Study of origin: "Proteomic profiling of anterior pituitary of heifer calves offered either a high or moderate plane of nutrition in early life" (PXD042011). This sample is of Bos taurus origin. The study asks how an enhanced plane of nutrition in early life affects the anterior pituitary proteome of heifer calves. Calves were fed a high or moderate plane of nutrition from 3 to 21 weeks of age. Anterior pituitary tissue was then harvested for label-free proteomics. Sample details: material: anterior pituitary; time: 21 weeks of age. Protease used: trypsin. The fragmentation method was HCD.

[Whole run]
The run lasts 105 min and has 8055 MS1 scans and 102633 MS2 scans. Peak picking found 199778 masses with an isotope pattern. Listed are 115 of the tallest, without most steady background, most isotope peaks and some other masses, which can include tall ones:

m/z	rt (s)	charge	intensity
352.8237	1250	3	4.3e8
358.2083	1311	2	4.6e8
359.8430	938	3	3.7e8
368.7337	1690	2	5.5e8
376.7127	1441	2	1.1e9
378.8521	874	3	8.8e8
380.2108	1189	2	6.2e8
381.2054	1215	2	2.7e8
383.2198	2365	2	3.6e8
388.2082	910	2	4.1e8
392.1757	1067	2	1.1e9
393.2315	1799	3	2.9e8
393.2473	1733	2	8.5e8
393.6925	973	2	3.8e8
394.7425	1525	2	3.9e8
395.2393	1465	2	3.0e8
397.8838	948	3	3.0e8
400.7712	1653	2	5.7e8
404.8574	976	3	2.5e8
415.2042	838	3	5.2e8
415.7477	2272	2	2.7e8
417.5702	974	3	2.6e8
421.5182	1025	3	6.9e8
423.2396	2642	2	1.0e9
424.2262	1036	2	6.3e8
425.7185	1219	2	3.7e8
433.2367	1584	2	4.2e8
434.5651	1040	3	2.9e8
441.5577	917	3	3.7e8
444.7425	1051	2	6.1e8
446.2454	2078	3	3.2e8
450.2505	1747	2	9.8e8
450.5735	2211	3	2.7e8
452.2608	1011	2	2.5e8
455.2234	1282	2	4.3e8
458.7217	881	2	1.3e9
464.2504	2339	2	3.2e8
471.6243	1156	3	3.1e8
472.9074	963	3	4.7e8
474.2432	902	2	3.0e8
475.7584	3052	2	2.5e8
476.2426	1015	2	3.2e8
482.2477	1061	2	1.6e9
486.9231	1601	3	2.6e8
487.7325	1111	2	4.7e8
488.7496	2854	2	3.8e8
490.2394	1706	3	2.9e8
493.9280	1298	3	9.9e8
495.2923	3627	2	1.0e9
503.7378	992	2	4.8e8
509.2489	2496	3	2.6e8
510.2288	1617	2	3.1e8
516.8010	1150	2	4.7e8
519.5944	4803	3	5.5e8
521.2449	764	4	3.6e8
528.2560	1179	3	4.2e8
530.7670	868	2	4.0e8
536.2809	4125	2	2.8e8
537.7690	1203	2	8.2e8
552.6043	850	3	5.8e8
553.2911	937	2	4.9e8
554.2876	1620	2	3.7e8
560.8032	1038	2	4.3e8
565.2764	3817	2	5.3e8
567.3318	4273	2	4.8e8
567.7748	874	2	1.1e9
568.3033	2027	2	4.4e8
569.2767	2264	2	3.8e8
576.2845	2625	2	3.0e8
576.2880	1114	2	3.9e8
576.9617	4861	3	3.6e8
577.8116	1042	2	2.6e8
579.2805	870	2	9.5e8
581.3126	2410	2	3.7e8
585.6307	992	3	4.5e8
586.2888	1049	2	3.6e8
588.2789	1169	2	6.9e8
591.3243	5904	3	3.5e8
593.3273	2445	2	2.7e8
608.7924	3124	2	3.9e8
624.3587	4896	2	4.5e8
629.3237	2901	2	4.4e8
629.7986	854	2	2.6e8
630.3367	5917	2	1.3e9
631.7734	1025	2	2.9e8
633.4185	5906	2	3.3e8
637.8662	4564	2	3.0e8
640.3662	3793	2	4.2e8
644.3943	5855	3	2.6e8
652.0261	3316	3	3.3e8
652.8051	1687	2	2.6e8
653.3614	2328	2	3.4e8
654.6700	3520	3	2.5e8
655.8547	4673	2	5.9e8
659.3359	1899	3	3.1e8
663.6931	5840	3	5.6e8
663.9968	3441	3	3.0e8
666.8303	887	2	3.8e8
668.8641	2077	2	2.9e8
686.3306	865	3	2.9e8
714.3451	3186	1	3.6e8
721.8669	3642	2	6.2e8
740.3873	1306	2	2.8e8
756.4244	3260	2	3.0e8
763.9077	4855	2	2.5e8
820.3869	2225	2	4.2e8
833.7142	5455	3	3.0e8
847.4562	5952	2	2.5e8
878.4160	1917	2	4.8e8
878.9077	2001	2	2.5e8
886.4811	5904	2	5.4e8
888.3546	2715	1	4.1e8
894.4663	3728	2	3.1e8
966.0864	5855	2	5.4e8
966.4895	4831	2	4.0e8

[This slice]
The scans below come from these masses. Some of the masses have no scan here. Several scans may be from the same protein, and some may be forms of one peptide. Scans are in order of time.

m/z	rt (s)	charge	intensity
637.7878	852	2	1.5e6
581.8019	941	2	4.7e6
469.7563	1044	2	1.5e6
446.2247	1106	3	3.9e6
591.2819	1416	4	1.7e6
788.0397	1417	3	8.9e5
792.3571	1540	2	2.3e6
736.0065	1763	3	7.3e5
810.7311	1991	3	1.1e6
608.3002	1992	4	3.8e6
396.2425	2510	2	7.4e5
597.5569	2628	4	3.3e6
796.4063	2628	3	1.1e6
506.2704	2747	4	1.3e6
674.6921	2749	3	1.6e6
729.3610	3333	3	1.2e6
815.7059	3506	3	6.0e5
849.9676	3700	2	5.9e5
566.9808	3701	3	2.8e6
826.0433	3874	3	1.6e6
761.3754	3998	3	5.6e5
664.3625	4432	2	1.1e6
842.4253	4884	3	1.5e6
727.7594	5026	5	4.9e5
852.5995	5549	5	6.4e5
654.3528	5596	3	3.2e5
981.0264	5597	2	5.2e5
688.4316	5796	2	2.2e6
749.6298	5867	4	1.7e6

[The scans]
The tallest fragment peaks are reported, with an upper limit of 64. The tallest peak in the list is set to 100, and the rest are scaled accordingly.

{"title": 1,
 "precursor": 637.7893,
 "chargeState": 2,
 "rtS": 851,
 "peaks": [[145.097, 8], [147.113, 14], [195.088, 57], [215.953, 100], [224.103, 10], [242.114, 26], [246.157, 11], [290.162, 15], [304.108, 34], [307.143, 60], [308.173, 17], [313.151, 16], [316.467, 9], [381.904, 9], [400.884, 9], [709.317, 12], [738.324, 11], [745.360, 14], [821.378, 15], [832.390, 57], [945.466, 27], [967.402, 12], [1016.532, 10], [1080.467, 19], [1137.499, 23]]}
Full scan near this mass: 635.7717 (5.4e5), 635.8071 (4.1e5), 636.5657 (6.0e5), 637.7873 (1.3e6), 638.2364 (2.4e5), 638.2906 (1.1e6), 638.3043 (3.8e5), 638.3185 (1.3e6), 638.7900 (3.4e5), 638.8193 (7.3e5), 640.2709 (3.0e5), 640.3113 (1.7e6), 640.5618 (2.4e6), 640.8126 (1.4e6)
Proposed peptide: HGLEETATEC[Carbamidomethyl]K
Certainty: almost certain, 99%
Alternatives: none in contention
Protein: Estradiol 17-beta-dehydrogenase 11 (HSD17B11, Q2KIS5)
Peaks accounted for: 147.113: y1 | 307.143: y2 | 709.317: y6 | 967.402: y8 | 1137.499: y10 | 195.088: b2 | 308.173: b3 | 290.162: b3-H2O | 821.378: b8-H2O

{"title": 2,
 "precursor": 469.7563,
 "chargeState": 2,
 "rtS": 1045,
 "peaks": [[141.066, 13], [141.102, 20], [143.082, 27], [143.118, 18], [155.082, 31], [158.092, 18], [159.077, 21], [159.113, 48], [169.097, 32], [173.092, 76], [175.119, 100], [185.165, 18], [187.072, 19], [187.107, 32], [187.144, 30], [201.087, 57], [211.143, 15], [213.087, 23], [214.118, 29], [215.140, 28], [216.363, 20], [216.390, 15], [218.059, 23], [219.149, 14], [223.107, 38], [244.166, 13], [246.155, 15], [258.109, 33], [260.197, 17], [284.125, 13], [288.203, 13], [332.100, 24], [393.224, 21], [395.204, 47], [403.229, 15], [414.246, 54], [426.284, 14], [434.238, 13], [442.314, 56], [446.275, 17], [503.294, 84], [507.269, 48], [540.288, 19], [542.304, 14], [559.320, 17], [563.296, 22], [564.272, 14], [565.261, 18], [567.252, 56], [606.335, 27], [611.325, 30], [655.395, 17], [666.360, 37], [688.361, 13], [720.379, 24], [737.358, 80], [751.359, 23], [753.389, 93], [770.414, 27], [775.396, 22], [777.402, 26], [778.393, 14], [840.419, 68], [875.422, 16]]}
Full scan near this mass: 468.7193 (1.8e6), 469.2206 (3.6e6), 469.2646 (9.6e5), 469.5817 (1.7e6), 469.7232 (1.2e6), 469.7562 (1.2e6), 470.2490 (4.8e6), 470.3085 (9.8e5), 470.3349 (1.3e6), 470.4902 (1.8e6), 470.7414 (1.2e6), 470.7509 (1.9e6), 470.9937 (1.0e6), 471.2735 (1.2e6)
Proposed peptide: APDLQPAAR
Certainty: almost certain, 99%
Alternatives: none in contention
Protein: Transmembrane protein 157 (FAM174A, G3MYS9)
Peaks accounted for: 175.119: y1 | 246.155: y2 | 414.246: y4 | 542.304: y5 | 655.395: y6 | 770.414: y7 | 434.238: y8++ | 169.097: b2 | 284.125: b3 | 158.092: y1-NH3 | 753.389: y7-NH3 | 141.102: a2

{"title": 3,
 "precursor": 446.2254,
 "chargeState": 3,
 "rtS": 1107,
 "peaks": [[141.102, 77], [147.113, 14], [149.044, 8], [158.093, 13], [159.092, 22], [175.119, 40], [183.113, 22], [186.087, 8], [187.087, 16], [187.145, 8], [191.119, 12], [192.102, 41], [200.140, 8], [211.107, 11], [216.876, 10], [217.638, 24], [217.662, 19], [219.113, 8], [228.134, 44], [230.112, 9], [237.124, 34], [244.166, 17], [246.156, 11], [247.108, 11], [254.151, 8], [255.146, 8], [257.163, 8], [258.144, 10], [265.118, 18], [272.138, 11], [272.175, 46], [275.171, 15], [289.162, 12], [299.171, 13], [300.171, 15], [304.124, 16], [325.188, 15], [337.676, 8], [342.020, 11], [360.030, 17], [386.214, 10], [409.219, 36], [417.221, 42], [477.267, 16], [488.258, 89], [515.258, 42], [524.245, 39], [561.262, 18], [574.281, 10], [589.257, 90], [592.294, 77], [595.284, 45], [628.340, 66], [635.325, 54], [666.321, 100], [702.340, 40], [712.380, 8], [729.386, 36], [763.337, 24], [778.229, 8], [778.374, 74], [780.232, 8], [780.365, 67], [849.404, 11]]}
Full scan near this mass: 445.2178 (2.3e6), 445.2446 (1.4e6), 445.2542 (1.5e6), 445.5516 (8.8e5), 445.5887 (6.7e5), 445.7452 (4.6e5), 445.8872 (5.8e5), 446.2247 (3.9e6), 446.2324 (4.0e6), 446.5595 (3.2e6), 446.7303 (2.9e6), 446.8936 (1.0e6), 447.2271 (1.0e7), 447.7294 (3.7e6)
Proposed peptide: SSREEIFAQNR
Certainty: almost certain, 99%
Alternatives: none in contention
Protein: Myosin heavy chain 14 (MYH14, A0AAA9S4Q7)
Peaks accounted for: 175.119: y1 | 289.162: y2 | 417.221: y3 | 488.258: y4 | 635.325: y5 | 589.257: b5 | 702.340: b6 | 849.404: b7 | 158.093: y1-NH3 | 272.138: y2-NH3 | 561.262: a5

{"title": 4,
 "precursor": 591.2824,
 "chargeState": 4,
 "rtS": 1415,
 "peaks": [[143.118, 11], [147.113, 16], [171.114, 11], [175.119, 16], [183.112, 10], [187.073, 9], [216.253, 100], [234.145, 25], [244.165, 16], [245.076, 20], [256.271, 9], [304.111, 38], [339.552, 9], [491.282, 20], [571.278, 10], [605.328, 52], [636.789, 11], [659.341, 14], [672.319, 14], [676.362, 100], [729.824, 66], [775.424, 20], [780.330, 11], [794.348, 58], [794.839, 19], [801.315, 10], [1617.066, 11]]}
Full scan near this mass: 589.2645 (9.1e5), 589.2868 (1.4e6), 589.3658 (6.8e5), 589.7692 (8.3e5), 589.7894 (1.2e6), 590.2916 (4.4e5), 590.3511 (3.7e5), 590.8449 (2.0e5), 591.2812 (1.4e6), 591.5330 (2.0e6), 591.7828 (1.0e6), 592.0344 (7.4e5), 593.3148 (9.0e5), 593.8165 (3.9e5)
Proposed peptide: RQAQQERDEMADEVANGSLSK
Certainty: almost certain, 99%
Alternatives: none in contention
Protein: Myosin heavy chain 14 (MYH14, A0AAA9S4Q7)
Peaks accounted for: 147.113: y1 | 234.145: y2 | 491.282: y5 | 605.328: y6 | 676.362: y7 | 775.424: y8 | 571.278: b9++ | 636.789: b10++ | 672.319: b11++ | 729.824: b12++ | 794.348: b13++ | 659.341: y7-NH3 | 143.118: int VA-CO | 171.114: int VA | 187.073: int AD | 245.076: int DE

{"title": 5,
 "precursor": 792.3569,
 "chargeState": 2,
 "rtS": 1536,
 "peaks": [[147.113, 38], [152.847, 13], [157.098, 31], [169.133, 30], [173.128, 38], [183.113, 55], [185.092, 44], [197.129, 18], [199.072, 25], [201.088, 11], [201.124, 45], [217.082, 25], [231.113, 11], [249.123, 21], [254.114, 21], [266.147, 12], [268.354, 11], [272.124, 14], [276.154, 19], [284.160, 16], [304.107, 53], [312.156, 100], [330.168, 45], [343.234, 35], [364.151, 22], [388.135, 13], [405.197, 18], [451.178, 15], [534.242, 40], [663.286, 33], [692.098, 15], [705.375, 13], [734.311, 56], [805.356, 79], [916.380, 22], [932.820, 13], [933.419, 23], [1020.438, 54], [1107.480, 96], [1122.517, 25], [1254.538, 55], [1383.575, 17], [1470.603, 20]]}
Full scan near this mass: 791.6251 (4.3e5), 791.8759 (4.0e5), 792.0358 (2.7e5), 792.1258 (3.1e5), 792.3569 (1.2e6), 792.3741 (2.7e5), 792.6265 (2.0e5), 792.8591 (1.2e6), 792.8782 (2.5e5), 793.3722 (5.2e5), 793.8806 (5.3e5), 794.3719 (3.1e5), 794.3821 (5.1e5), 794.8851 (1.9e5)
Proposed peptide: LSEFSSQAAEEEEK
Certainty: almost certain, 99%
Alternatives: none in contention
Protein: Myosin heavy chain 14 (MYH14, A0AAA9S4Q7)
Peaks accounted for: 147.113: y1 | 276.154: y2 | 405.197: y3 | 534.242: y4 | 663.286: y5 | 734.311: y6 | 805.356: y7 | 933.419: y8 | 1020.438: y9 | 1107.480: y10 | 1254.538: y11 | 1383.575: y12 | 1470.603: y13 | 201.124: b2 | 330.168: b3 | 916.380: y8-NH3 | 183.113: b2-H2O | 312.156: b3-H2O | 173.128: a2 | 199.072: int SE-H2O | 201.088: int AE | 217.082: int SE | 364.151: int SEF | 388.135: int EEE
Probable second peptide in the scan: SPSPSSPAAVNHHSSSDISPVSNESTSSSPVK, 4+, precursor 791.62. Ions: 185.092: b2 | 272.124: b3 | 343.234: y3 | 705.375: y7 | 1122.517: y11

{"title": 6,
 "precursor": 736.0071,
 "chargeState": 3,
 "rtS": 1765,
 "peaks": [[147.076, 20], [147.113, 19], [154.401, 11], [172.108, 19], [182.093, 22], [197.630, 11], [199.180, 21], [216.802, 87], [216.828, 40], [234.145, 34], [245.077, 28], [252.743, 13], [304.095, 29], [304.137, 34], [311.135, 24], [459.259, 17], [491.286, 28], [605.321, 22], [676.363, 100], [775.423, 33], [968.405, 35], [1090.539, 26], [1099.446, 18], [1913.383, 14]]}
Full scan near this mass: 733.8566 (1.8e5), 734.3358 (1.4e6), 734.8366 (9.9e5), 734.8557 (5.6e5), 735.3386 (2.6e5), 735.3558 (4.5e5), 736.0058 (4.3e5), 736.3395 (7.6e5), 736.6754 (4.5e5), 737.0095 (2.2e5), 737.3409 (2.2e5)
Relative to scan 4, the neutral mass is about 156.10 Da lighter. Shared peaks include scan 4's y1, y2, y5, y6 and y7.
Proposed peptide: QAQQERDEMADEVANGSLSK
Certainty: highly likely, 90%
Alternatives: none in contention
Protein: Myosin heavy chain 14 (MYH14, A0AAA9S4Q7)
Peaks accounted for: 147.113: y1 | 234.145: y2 | 491.286: y5 | 605.321: y6 | 676.363: y7 | 1090.539: y11 | 182.093: b2-H2O | 311.135: b3-NH3 | 968.405: b8-NH3 | 1099.446: b9-NH3 | 172.108: a2 | 245.077: int DE

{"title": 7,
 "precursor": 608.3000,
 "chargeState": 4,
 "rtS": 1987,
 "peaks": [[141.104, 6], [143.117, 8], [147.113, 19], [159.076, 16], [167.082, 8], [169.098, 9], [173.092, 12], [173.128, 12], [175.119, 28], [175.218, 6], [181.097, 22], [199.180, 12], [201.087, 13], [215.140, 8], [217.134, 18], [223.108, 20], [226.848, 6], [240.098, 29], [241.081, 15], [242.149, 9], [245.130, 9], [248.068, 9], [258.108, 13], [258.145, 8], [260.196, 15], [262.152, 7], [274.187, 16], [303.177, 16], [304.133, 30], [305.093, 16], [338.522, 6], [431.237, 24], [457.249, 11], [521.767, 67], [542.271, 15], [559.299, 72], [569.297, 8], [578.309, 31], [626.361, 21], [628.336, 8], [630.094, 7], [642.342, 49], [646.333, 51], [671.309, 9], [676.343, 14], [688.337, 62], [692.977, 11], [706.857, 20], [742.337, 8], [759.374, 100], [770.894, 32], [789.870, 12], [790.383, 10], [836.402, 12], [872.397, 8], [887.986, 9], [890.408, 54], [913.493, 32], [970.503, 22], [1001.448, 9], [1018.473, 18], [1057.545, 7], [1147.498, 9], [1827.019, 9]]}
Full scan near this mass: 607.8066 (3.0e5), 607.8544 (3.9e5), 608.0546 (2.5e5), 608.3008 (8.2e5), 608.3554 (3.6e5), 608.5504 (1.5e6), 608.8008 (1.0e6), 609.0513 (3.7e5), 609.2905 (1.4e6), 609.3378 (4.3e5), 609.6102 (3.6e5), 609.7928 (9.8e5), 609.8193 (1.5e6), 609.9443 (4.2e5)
Proposed peptide: RRLDVEGSELQEQMAEQQQR
Certainty: almost certain, 99%
Alternatives: none in contention
Protein: Myosin heavy chain 14 (MYH14, A0AAA9S4Q7)
Peaks accounted for: 175.119: y1 | 303.177: y2 | 431.237: y3 | 559.299: y4 | 688.337: y5 | 759.374: y6 | 890.408: y7 | 1018.473: y8 | 1147.498: y9 | 913.493: b8 | 457.249: b8++ | 521.767: b9++ | 578.309: b10++ | 642.342: b11++ | 706.857: b12++ | 770.894: b13++ | 836.402: b14++ | 542.271: y4-NH3 | 671.309: y5-NH3 | 742.337: y6-NH3 | 872.397: y7-H2O | 1001.448: y8-NH3 | 569.297: b10-H2O++ | 173.092: int AE-CO | 201.087: int AE | 240.098: int QE-H2O | 242.149: int LQ | 258.108: int QE

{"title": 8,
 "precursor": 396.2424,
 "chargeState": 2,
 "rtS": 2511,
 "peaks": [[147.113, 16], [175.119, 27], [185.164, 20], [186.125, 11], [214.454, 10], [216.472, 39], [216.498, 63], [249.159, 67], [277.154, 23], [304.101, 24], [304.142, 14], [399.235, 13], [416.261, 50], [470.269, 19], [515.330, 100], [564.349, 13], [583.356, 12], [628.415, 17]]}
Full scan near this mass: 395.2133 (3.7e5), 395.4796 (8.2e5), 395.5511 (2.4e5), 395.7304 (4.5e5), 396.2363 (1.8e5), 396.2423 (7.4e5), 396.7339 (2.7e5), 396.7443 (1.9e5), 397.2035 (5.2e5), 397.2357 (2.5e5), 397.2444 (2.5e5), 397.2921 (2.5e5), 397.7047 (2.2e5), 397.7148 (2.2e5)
Proposed peptide: YLVALGR
Certainty: highly likely, 95%
Alternatives: none in contention
Protein: PDZ and LIM domain protein 7 (PDLIM7, Q3SX40)
Peaks accounted for: 175.119: y1 | 416.261: y4 | 515.330: y5 | 628.415: y6 | 277.154: b2 | 399.235: y4-NH3 | 249.159: a2

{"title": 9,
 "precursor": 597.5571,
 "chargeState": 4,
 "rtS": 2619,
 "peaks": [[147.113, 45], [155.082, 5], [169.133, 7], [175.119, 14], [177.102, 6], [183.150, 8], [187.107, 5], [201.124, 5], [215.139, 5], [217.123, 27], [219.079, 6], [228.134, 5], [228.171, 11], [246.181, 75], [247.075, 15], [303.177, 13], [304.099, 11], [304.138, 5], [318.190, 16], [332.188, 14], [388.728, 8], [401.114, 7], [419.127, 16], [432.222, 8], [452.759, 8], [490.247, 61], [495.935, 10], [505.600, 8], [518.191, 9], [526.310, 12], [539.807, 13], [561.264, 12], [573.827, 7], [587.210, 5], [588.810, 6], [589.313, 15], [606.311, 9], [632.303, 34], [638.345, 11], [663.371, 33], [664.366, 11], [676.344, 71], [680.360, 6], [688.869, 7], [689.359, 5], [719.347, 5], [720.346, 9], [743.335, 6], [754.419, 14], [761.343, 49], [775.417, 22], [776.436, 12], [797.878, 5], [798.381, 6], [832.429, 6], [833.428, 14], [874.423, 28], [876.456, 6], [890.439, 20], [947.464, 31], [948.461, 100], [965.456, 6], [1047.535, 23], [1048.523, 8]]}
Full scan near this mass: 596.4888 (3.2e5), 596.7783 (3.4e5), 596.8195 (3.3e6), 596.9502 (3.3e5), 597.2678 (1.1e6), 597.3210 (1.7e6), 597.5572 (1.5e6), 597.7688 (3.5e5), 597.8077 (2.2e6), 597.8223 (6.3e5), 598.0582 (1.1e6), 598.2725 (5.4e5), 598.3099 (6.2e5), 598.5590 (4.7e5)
Proposed peptide: RLQQHIQELETHLEAEEGAR
Certainty: almost certain, 99%
Alternatives: none in contention
Protein: Myosin heavy chain 14 (MYH14, A0AAA9S4Q7)
Peaks accounted for: 175.119: y1 | 303.177: y3 | 432.222: y4 | 561.264: y5 | 632.303: y6 | 761.343: y7 | 874.423: y8 | 526.310: b4 | 663.371: b5 | 332.188: b5++ | 388.728: b6++ | 452.759: b7++ | 573.827: b9++ | 638.345: b10++ | 688.869: b11++ | 743.335: y7-H2O | 797.878: y14-NH3++ | 680.360: b11-NH3++ | 798.381: y14-NH3++ M+1
Probable second peptide in the scan: GDMDVSVPSMR, 2+, precursor 597.27. Ions: 304.099: b3 | 419.127: b4 | 490.247: y4 | 518.191: b5 | 589.313: y5 | 676.344: y6 | 775.417: y7 | 890.439: y8

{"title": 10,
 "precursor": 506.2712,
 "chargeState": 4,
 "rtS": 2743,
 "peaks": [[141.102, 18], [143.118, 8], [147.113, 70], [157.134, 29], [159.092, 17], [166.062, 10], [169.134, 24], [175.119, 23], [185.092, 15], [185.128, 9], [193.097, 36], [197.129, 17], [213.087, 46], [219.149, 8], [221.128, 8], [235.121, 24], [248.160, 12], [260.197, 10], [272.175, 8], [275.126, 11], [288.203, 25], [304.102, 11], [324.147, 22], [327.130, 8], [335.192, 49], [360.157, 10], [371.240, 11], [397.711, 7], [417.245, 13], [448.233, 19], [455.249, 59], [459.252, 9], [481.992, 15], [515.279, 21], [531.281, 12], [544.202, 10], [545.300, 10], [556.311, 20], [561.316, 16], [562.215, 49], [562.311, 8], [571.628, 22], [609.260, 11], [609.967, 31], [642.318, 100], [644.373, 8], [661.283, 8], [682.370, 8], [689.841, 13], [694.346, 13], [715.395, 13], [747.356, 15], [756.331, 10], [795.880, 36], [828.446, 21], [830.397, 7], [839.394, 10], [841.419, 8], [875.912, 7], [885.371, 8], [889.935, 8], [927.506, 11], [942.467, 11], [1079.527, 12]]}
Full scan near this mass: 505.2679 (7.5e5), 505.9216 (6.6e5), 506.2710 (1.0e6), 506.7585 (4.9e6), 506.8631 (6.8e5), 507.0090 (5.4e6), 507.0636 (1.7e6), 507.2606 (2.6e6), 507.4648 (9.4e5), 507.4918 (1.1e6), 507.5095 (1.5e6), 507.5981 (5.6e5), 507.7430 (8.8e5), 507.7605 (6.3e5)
Proposed peptide: ALEEETRIHEVAVQELR
Certainty: highly likely, 90%
Alternatives: none in contention
Protein: Myosin heavy chain 14 (MYH14, A0AAA9S4Q7)
Peaks accounted for: 175.119: y1 | 288.203: y2 | 417.245: y3 | 545.300: y4 | 644.373: y5 | 715.395: y6 | 185.128: b2 | 1079.527: b9 | 689.841: b12++ | 531.281: b9-H2O++ | 157.134: a2
Probable second peptide in the scan: YRSDSFENPVLQQHFR, 4+, precursor 506.50. Ions: 609.260: b5 | 756.331: b6 | 828.446: y6 | 885.371: b7

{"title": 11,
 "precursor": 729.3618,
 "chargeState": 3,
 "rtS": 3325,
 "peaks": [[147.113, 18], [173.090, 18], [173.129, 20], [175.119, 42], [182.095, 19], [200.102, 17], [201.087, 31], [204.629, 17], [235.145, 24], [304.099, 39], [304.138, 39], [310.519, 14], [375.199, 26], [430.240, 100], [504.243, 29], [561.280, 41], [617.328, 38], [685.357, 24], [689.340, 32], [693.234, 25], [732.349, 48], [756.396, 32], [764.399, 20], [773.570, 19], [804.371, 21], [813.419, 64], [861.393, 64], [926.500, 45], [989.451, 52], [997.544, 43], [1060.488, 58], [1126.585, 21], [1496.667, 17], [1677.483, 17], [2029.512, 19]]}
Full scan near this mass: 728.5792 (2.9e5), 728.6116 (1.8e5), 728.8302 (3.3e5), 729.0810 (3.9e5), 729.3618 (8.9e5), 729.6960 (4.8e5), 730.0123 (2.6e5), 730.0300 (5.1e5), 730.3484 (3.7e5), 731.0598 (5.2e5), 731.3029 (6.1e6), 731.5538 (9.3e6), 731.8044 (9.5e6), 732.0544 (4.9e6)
Proposed peptide: SLREAQAGLAEAQEDLEAER
Certainty: almost certain, 99%
Alternatives: none in contention
Protein: Myosin heavy chain 14 (MYH14, A0AAA9S4Q7)
Peaks accounted for: 175.119: y1 | 375.199: y3 | 504.243: y4 | 617.328: y5 | 732.349: y6 | 861.393: y7 | 989.451: y8 | 1060.488: y9 | 685.357: b6 | 756.396: b7 | 813.419: b8 | 926.500: b9 | 997.544: b10 | 1126.585: b11 | 173.129: a2 | 173.090: int EA-CO | 200.102: int AQ | 201.087: int EA

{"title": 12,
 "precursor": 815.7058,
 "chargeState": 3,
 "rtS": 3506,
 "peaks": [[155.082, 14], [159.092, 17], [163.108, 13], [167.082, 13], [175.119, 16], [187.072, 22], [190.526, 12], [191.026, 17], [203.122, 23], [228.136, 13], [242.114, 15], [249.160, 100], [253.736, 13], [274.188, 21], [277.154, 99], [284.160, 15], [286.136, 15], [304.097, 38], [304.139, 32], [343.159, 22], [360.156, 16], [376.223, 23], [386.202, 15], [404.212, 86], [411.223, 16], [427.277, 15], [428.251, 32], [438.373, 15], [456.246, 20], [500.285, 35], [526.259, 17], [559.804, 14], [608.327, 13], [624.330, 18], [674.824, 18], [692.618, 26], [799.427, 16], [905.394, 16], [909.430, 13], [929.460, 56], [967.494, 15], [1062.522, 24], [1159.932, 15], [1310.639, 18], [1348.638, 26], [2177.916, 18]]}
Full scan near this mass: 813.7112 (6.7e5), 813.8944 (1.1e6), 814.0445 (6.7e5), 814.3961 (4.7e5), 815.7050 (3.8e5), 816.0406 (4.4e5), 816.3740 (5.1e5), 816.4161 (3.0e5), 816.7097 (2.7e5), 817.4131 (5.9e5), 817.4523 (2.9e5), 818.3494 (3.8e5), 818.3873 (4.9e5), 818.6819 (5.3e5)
Proposed peptide: LYVMEMSDQPGEHELGEPEVR
Certainty: highly likely, 90%
Alternatives: none in contention
Protein: Probable carboxypeptidase X1 (CPXM1, F6RWZ0)
Peaks accounted for: 175.119: y1 | 274.188: y2 | 500.285: y4 | 799.427: y7 | 1348.638: y12 | 674.824: y12++ | 905.394: y16++ | 277.154: b2 | 376.223: b3 | 386.202: y3-NH3 | 249.160: a2 | 360.156: int VME

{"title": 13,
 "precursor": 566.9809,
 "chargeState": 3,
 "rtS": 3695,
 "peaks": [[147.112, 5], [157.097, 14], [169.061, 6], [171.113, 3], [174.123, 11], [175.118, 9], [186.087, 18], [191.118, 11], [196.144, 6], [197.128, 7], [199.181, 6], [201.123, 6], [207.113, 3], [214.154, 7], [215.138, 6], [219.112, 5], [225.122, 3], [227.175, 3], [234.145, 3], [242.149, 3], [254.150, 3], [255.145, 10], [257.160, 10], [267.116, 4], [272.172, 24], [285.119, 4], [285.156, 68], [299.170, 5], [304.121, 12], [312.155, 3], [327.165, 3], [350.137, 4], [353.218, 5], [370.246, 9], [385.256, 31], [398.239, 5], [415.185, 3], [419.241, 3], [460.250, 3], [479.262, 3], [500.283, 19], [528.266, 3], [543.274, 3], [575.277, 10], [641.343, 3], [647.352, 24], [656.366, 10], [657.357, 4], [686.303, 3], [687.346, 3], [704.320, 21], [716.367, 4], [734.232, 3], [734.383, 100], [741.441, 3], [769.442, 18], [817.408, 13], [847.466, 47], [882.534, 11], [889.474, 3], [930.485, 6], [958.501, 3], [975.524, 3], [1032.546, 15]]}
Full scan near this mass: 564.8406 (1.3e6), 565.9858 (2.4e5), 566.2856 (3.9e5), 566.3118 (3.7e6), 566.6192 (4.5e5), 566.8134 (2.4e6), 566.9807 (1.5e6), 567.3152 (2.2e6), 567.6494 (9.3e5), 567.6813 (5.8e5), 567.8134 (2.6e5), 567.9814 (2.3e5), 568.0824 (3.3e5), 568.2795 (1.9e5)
Proposed peptide: KLGEDLLLLEDQNAK
Certainty: almost certain, 99%
Alternatives: none in contention
Protein: Myosin heavy chain 14 (MYH14, A0AAA9S4Q7)
Peaks accounted for: 147.112: y1 | 460.250: y4 | 575.277: y5 | 704.320: y6 | 817.408: y7 | 930.485: y8 | 543.274: b5 | 656.366: b6 | 769.442: b7 | 882.534: b8 | 201.123: y2-NH3 | 686.303: y6-H2O

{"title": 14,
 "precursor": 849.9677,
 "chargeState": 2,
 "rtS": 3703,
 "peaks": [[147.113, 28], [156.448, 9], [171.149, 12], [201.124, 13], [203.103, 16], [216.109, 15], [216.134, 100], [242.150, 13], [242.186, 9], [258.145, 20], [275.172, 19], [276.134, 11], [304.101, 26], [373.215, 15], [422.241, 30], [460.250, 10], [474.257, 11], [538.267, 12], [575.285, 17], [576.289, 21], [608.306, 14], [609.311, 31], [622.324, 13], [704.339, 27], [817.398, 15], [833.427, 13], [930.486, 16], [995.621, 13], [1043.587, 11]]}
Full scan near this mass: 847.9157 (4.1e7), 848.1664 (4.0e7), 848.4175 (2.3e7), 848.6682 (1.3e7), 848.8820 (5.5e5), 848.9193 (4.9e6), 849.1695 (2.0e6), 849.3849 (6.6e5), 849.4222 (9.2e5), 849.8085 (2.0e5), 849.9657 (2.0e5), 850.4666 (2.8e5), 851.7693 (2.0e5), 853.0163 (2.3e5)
The same neutral mass as scan 13, in a different charge state and at about the same time. Shared peaks include that scan's y1, y4, y5, y7 and y8.
Proposed peptide: KLGEDLLLLEDQNAK
Certainty: almost certain, 99%
Alternatives: none in contention
Protein: Myosin heavy chain 14 (MYH14, A0AAA9S4Q7)
Peaks accounted for: 147.113: y1 | 460.250: y4 | 575.285: y5 | 817.398: y7 | 930.486: y8 | 1043.587: y9 | 242.186: b2 | 995.621: b9 | 201.124: y2-NH3

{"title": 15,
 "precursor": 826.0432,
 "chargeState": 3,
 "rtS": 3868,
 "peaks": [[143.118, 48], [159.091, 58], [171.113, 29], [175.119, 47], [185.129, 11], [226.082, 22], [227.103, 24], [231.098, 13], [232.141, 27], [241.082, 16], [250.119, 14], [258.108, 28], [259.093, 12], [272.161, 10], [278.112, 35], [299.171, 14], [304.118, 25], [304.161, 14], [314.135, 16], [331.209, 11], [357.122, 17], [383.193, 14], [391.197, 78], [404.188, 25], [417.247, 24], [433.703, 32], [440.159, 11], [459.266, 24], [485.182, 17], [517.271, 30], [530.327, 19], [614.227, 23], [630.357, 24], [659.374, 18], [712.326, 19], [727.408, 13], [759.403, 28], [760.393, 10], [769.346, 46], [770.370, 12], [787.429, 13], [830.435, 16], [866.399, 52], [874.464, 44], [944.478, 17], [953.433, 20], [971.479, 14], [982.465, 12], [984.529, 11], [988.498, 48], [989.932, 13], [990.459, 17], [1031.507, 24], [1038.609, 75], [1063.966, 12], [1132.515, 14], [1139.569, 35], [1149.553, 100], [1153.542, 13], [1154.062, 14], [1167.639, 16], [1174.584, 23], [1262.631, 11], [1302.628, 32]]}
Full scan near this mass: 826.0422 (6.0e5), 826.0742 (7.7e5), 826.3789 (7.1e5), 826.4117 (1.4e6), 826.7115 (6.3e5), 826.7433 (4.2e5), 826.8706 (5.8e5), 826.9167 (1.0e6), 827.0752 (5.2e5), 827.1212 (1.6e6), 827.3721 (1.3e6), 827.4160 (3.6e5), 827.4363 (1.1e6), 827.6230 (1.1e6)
Proposed peptide: LGQMEEELEEEQSNAELLNDR
Certainty: almost certain, 99%
Alternatives: none in contention
Protein: Myosin heavy chain 14 (MYH14, A0AAA9S4Q7)
Peaks accounted for: 175.119: y1 | 404.188: y3 | 517.271: y4 | 630.357: y5 | 759.403: y6 | 830.435: y7 | 944.478: y8 | 1031.507: y9 | 171.113: b2 | 299.171: b3 | 143.118: a2
Probable second peptide in the scan: EAEEEFWHGQHPQPYIFPESPGGTSYER, 4+, precursor 826.87. Ions: 304.161: y2 | 712.326: y6 | 769.346: y7 | 866.399: y8 | 953.433: y9

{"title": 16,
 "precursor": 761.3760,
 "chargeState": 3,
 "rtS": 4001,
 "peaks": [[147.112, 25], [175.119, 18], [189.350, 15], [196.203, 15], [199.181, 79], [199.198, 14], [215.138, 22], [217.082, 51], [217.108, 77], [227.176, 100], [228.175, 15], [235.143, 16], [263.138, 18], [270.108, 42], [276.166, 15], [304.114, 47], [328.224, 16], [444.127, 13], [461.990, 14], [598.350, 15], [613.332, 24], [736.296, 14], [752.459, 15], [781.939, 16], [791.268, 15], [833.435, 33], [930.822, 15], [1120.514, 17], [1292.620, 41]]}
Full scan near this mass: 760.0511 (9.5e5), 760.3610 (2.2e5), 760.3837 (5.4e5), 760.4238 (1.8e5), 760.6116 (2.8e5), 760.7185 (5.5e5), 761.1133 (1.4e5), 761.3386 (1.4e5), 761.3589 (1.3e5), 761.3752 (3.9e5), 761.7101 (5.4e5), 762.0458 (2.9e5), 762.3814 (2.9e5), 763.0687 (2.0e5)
Proposed peptide: LLTPGDYMVTASAEGYHTVTR
Certainty: highly likely, 90%
Alternatives: none in contention
Protein: Probable carboxypeptidase X1 (CPXM1, F6RWZ0)
Peaks accounted for: 175.119: y1 | 276.166: y2 | 613.332: y5 | 833.435: y7 | 1292.620: y12 | 227.176: b2 | 328.224: b3 | 199.181: a2 | 270.108: int PGD

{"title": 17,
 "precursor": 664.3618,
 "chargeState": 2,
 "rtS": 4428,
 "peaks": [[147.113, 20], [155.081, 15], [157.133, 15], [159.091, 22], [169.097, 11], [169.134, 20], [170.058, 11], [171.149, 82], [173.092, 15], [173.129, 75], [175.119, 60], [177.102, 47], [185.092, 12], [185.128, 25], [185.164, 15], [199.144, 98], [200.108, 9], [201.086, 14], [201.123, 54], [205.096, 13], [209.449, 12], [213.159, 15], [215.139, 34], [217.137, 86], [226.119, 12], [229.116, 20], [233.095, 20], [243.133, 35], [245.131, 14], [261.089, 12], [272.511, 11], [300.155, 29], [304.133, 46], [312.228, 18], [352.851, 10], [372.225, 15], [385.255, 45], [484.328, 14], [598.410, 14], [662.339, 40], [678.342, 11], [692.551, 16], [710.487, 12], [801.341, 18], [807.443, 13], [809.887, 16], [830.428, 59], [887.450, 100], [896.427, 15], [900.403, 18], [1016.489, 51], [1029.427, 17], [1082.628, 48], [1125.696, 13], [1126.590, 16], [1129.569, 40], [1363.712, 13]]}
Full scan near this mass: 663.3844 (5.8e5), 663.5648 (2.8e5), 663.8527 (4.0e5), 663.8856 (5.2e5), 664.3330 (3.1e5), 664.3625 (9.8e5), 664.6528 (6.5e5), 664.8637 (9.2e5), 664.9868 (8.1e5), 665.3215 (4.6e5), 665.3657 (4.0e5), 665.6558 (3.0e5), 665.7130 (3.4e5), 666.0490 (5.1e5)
Proposed peptide: VVLEGPAPWGFR
Certainty: almost certain, 99%
Alternatives: none in contention
Protein: PDZ and LIM domain protein 7 (PDLIM7, Q3SX40)
Peaks accounted for: 175.119: y1 | 662.339: y5 | 830.428: y7 | 887.450: y8 | 1016.489: y9 | 1129.569: y10 | 199.144: b2 | 312.228: b3 | 171.149: a2 | 226.119: int GPA | 300.155: int LEG | 159.091: imm. W

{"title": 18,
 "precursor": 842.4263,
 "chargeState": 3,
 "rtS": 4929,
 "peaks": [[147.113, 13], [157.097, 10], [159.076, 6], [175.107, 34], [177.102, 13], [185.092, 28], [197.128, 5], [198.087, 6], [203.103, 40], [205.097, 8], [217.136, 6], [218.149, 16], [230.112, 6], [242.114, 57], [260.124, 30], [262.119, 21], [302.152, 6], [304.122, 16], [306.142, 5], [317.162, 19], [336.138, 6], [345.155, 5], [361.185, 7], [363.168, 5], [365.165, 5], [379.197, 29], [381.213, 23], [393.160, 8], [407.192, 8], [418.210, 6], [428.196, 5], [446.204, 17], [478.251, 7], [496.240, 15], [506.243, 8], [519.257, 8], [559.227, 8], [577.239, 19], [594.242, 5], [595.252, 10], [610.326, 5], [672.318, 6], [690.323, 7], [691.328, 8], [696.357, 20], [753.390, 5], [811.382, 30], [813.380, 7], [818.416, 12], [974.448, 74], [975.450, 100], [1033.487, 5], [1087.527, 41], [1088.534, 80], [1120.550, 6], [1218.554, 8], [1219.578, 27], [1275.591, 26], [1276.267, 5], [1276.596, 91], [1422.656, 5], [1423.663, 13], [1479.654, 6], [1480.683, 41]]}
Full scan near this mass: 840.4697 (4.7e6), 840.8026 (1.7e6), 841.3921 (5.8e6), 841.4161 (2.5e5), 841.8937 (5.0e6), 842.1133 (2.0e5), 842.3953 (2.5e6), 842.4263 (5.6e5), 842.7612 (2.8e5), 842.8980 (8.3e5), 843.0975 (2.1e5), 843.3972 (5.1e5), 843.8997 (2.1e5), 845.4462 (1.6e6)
Proposed peptide: unknown
A peptide near this m/z would explain some peaks: TTGFGMIYDSLDYAK, 2+, precursor 841.39. Ions: 147.113: y1 | 203.103: b2 | 218.149: y2 | 260.124: b3 | 381.213: y3 | 407.192: b4 | 496.240: y4 | 595.252: b6 | 696.357: y6 | 811.382: y7 | 974.448: y8 | 1087.527: y9 | 1275.591: y11 | 1422.656: y12

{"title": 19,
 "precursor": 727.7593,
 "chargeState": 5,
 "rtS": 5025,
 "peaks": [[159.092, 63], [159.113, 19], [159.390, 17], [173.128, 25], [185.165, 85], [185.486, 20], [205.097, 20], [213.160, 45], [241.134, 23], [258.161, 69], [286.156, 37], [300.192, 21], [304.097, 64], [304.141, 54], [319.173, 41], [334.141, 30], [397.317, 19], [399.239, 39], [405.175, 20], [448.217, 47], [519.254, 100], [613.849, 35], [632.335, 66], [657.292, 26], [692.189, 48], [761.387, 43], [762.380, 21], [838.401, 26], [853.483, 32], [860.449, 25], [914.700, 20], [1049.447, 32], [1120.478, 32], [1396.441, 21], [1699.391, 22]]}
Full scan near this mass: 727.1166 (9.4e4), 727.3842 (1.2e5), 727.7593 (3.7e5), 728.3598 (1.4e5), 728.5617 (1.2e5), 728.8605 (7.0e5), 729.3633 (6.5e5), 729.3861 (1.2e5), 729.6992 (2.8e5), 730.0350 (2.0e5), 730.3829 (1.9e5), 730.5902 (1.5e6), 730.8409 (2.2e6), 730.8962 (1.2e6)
Proposed peptide: LVWVPSELHGFEAAALRHEGDEEAEVELAESGR isolated at M+2
Certainty: highly likely, 90%
Alternatives: none in contention
Protein: Myosin heavy chain 14 (MYH14, A0AAA9S4Q7)
Peaks accounted for: 319.173: y3 | 448.217: y4 | 519.254: y5 | 632.335: y6 | 761.387: y7 | 860.449: y8 | 213.160: b2 | 399.239: b3 | 185.165: a2 | 205.097: int GF | 258.161: int VW-CO | 286.156: int VW | 334.141: int GFE | 405.175: int GFEA | 159.092: imm. W

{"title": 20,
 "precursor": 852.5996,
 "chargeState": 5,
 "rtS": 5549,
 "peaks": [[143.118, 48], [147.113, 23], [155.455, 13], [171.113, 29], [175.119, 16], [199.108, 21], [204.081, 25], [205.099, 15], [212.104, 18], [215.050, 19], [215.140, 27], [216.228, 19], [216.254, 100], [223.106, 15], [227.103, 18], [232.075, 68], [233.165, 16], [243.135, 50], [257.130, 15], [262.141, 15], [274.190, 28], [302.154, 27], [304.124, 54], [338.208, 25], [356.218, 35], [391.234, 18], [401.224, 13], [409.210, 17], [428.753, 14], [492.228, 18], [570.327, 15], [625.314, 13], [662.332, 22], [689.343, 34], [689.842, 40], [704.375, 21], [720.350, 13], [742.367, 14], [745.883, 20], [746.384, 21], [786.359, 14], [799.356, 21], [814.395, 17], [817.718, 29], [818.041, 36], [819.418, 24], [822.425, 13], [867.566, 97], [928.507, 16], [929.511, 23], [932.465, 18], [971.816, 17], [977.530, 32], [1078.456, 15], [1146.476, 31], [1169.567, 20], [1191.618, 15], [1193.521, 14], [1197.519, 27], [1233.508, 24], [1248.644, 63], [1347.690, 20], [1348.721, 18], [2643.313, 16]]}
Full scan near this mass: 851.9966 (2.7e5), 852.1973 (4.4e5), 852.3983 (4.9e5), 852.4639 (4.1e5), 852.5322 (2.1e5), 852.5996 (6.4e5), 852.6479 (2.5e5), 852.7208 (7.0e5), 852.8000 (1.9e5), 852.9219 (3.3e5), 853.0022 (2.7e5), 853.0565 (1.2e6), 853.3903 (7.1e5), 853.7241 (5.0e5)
Proposed peptide: AC[Carbamidomethyl]ADGGANHLYDVTEGERESFLPEFISGDFDSIRPEVR isolated at M+3
Certainty: about even, 55%
Alternatives: AC[Carbamidomethyl]ADGGAN[Deamidated]HLYDVTEGERESFLPEFISGDFDSIRPEVR isolated at M+2 (less likely, 5%)
Protein: Thiamine pyrophosphokinase 1 (TPK1, Q5E9T4), if the peptide is right
Fragments explained for the first candidate: 175.119: y1 | 274.190: y2 | 428.753: y7++ | 689.343: y12++ | 745.883: y13++ | 819.418: y14++ | 932.465: y16++ | 232.075: b2 | 204.081: a2 | 689.842: y12++ M+1 | 746.384: y13++ M+1

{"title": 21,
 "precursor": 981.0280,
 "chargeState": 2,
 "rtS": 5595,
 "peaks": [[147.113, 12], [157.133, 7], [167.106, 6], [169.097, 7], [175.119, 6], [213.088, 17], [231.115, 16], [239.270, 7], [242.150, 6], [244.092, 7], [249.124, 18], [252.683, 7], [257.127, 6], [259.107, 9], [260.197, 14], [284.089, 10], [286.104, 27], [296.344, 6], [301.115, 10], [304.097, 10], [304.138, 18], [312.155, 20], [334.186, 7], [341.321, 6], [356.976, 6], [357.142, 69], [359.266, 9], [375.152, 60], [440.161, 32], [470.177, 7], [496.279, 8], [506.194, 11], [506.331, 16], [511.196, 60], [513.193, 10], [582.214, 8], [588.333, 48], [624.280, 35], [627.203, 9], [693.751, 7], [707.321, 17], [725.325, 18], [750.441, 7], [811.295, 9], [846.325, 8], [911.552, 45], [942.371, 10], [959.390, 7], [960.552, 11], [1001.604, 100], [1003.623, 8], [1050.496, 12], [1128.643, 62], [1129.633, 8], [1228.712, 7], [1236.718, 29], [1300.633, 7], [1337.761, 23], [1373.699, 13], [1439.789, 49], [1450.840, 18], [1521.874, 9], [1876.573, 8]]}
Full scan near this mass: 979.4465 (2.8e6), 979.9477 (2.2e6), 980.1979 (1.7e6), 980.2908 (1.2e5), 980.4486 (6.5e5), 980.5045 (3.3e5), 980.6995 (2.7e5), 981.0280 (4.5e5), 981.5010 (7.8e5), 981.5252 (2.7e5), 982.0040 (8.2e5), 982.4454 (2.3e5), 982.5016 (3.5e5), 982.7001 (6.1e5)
Proposed peptide: [Acetyl]-MEHAITPLDPLLPSGSLK
Certainty: highly likely, 90%
Alternatives: none in contention
Protein: Thiamine pyrophosphokinase 1 (TPK1, Q5E9T4)
Peaks accounted for: 147.113: y1 | 260.197: y2 | 588.333: y6 | 911.552: y9 | 1236.718: y12 | 1337.761: y13 | 1450.840: y14 | 1521.874: y15 | 440.161: b3 | 511.196: b4 | 624.280: b5 | 725.325: b6 | 1050.496: b9 | 1373.699: b12 | 707.321: b6-H2O
Probable second peptide in the scan: EGDQTSNNIPADIVFVLK, 2+, precursor 980.50. Ions: 359.266: y3 | 506.331: y4 | 846.325: b8 | 1001.604: y9

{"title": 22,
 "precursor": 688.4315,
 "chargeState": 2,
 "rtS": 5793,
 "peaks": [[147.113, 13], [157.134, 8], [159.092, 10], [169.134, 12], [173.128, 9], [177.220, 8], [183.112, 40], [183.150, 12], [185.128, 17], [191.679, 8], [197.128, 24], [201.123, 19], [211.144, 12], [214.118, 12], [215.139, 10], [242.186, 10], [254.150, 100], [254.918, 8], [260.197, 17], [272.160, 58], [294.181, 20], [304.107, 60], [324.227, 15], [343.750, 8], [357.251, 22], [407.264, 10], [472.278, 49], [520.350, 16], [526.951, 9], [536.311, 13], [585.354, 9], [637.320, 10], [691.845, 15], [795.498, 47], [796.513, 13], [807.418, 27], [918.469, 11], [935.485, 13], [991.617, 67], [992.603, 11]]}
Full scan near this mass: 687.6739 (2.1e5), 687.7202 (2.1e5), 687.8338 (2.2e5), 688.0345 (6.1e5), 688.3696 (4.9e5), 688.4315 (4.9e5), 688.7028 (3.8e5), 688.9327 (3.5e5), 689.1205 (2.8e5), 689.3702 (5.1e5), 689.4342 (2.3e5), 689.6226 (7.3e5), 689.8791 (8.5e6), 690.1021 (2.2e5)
Proposed peptide: LSALPVPIIPDLK
Certainty: almost certain, 99%
Alternatives: none in contention
Protein: High mobility group nucleosome binding domain 5 (HMGN5, A0A3Q1LWS9)
Peaks accounted for: 147.113: y1 | 260.197: y2 | 472.278: y4 | 585.354: y5 | 795.498: y7 | 991.617: y9 | 201.123: b2 | 272.160: b3 | 242.186: y2-H2O | 183.112: b2-H2O | 254.150: b3-H2O | 173.128: a2 | 157.134: int AL-CO | 169.134: int PV-CO | 183.150: int LP-CO | 185.128: int AL | 197.128: int PV | 211.144: int LP | 294.181: int PVP | 324.227: int PII | 407.264: int LPVP | 520.350: int PVPII | 536.311: int PIIPD

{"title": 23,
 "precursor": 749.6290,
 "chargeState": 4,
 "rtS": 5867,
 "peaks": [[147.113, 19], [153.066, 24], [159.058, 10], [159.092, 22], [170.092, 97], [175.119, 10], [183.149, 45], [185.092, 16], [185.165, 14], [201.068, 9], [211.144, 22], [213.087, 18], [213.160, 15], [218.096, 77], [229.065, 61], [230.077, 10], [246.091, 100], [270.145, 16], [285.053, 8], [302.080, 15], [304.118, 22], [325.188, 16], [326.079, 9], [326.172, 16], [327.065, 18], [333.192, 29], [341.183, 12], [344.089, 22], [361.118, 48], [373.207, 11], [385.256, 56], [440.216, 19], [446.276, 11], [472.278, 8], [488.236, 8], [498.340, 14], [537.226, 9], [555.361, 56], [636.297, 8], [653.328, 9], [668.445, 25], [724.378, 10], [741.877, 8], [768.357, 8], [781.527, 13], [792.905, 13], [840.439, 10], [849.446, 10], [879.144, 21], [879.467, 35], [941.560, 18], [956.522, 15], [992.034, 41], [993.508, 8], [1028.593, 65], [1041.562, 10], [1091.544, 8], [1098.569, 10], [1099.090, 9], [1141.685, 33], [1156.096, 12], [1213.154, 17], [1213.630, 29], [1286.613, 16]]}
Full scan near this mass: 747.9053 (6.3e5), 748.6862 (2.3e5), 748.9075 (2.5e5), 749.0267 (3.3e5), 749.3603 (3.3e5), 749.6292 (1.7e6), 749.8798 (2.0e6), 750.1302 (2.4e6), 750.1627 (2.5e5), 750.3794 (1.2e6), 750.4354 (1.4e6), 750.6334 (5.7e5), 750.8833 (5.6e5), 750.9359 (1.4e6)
Proposed peptide: NMDPLNDNVATLLHQSTDRLTAEIWK
Certainty: highly likely, 90%
Alternatives: none in contention
Protein: Myosin heavy chain 14 (MYH14, A0AAA9S4Q7)
Peaks accounted for: 147.113: y1 | 333.192: y2 | 446.276: y3 | 724.378: y12++ | 792.905: y13++ | 849.446: y14++ | 956.522: y16++ | 992.034: y17++ | 1041.562: y18++ | 1156.096: y20++ | 879.144: y23+++ | 246.091: b2 | 361.118: b3 | 840.439: y14-H2O++ | 229.065: b2-NH3 | 344.089: b3-NH3 | 218.096: a2 | 325.188: int PLN | 326.172: int DPL | 440.216: int DPLN | 653.328: int PLNDNV | 159.092: imm. W
Probable second peptide in the scan: VSTALSC[Carbamidomethyl]LLGLPLR, 2+, precursor 750.43. Ions: 175.119: y1 | 385.256: y3 | 472.278: b5 | 498.340: y4 | 555.361: y5 | 668.445: y6 | 781.527: y7 | 941.560: y8 | 1028.593: y9

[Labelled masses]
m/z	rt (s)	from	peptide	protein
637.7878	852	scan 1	HGLEETATEC[Carbamidomethyl]K	HSD17B11
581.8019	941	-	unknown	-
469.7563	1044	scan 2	APDLQPAAR	FAM174A
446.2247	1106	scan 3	SSREEIFAQNR	MYH14
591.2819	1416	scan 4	RQAQQERDEMADEVANGSLSK	MYH14
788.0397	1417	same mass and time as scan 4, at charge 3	RQAQQERDEMADEVANGSLSK	MYH14
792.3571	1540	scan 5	LSEFSSQAAEEEEK	MYH14
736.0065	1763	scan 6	QAQQERDEMADEVANGSLSK	MYH14
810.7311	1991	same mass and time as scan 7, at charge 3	RRLDVEGSELQEQMAEQQQR	MYH14
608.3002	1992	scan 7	RRLDVEGSELQEQMAEQQQR	MYH14
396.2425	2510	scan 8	YLVALGR	PDLIM7
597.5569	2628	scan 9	RLQQHIQELETHLEAEEGAR	MYH14
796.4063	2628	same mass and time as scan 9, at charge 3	RLQQHIQELETHLEAEEGAR	MYH14
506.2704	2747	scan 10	ALEEETRIHEVAVQELR	MYH14
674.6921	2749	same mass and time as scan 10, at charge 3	ALEEETRIHEVAVQELR	MYH14
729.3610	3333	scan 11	SLREAQAGLAEAQEDLEAER	MYH14
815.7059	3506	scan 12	LYVMEMSDQPGEHELGEPEVR	CPXM1
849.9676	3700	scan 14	KLGEDLLLLEDQNAK	MYH14
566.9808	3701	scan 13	KLGEDLLLLEDQNAK	MYH14
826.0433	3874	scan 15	LGQMEEELEEEQSNAELLNDR	MYH14
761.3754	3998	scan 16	LLTPGDYMVTASAEGYHTVTR	CPXM1
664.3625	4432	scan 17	VVLEGPAPWGFR	PDLIM7
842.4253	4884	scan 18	unknown	-
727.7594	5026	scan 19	LVWVPSELHGFEAAALRHEGDEEAEVELAESGR isolated at M+2	MYH14
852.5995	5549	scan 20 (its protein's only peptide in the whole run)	AC[Carbamidomethyl]ADGGANHLYDVTEGERESFLPEFISGDFDSIRPEVR isolated at M+3 (uncertain)	TPK1, if the peptide is right (rests on one peptide)
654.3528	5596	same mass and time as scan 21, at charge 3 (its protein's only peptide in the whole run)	[Acetyl]-MEHAITPLDPLLPSGSLK	TPK1 (rests on one peptide)
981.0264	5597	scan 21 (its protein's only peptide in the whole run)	[Acetyl]-MEHAITPLDPLLPSGSLK	TPK1 (rests on one peptide)
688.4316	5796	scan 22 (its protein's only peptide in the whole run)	LSALPVPIIPDLK	HMGN5 (rests on one peptide)
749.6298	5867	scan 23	NMDPLNDNVATLLHQSTDRLTAEIWK	MYH14

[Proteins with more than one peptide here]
- Scans 3, 4, 5, 6, 7, 9, 10, 11, 13, 14, 15, 19 and 23: 12 peptides of Myosin heavy chain 14 (MYH14, A0AAA9S4Q7). These scans cover residues 142-174, 709-734, 1059-1078, 1094-1108, 1120-1133, 1170-1189, 1224-1243, 1294-1310, 1778-1788, 1816-1836 and 1850-1870 of its 2093 residues.
- Scans 8 and 17: 2 peptides of PDZ and LIM domain protein 7 (PDLIM7, Q3SX40). These scans cover residues 6-17 and 260-266 of its 424 residues.
- Scans 12 and 16: 2 peptides of Probable carboxypeptidase X1 (CPXM1, F6RWZ0). These scans cover residues 419-439 and 748-768 of its 819 residues.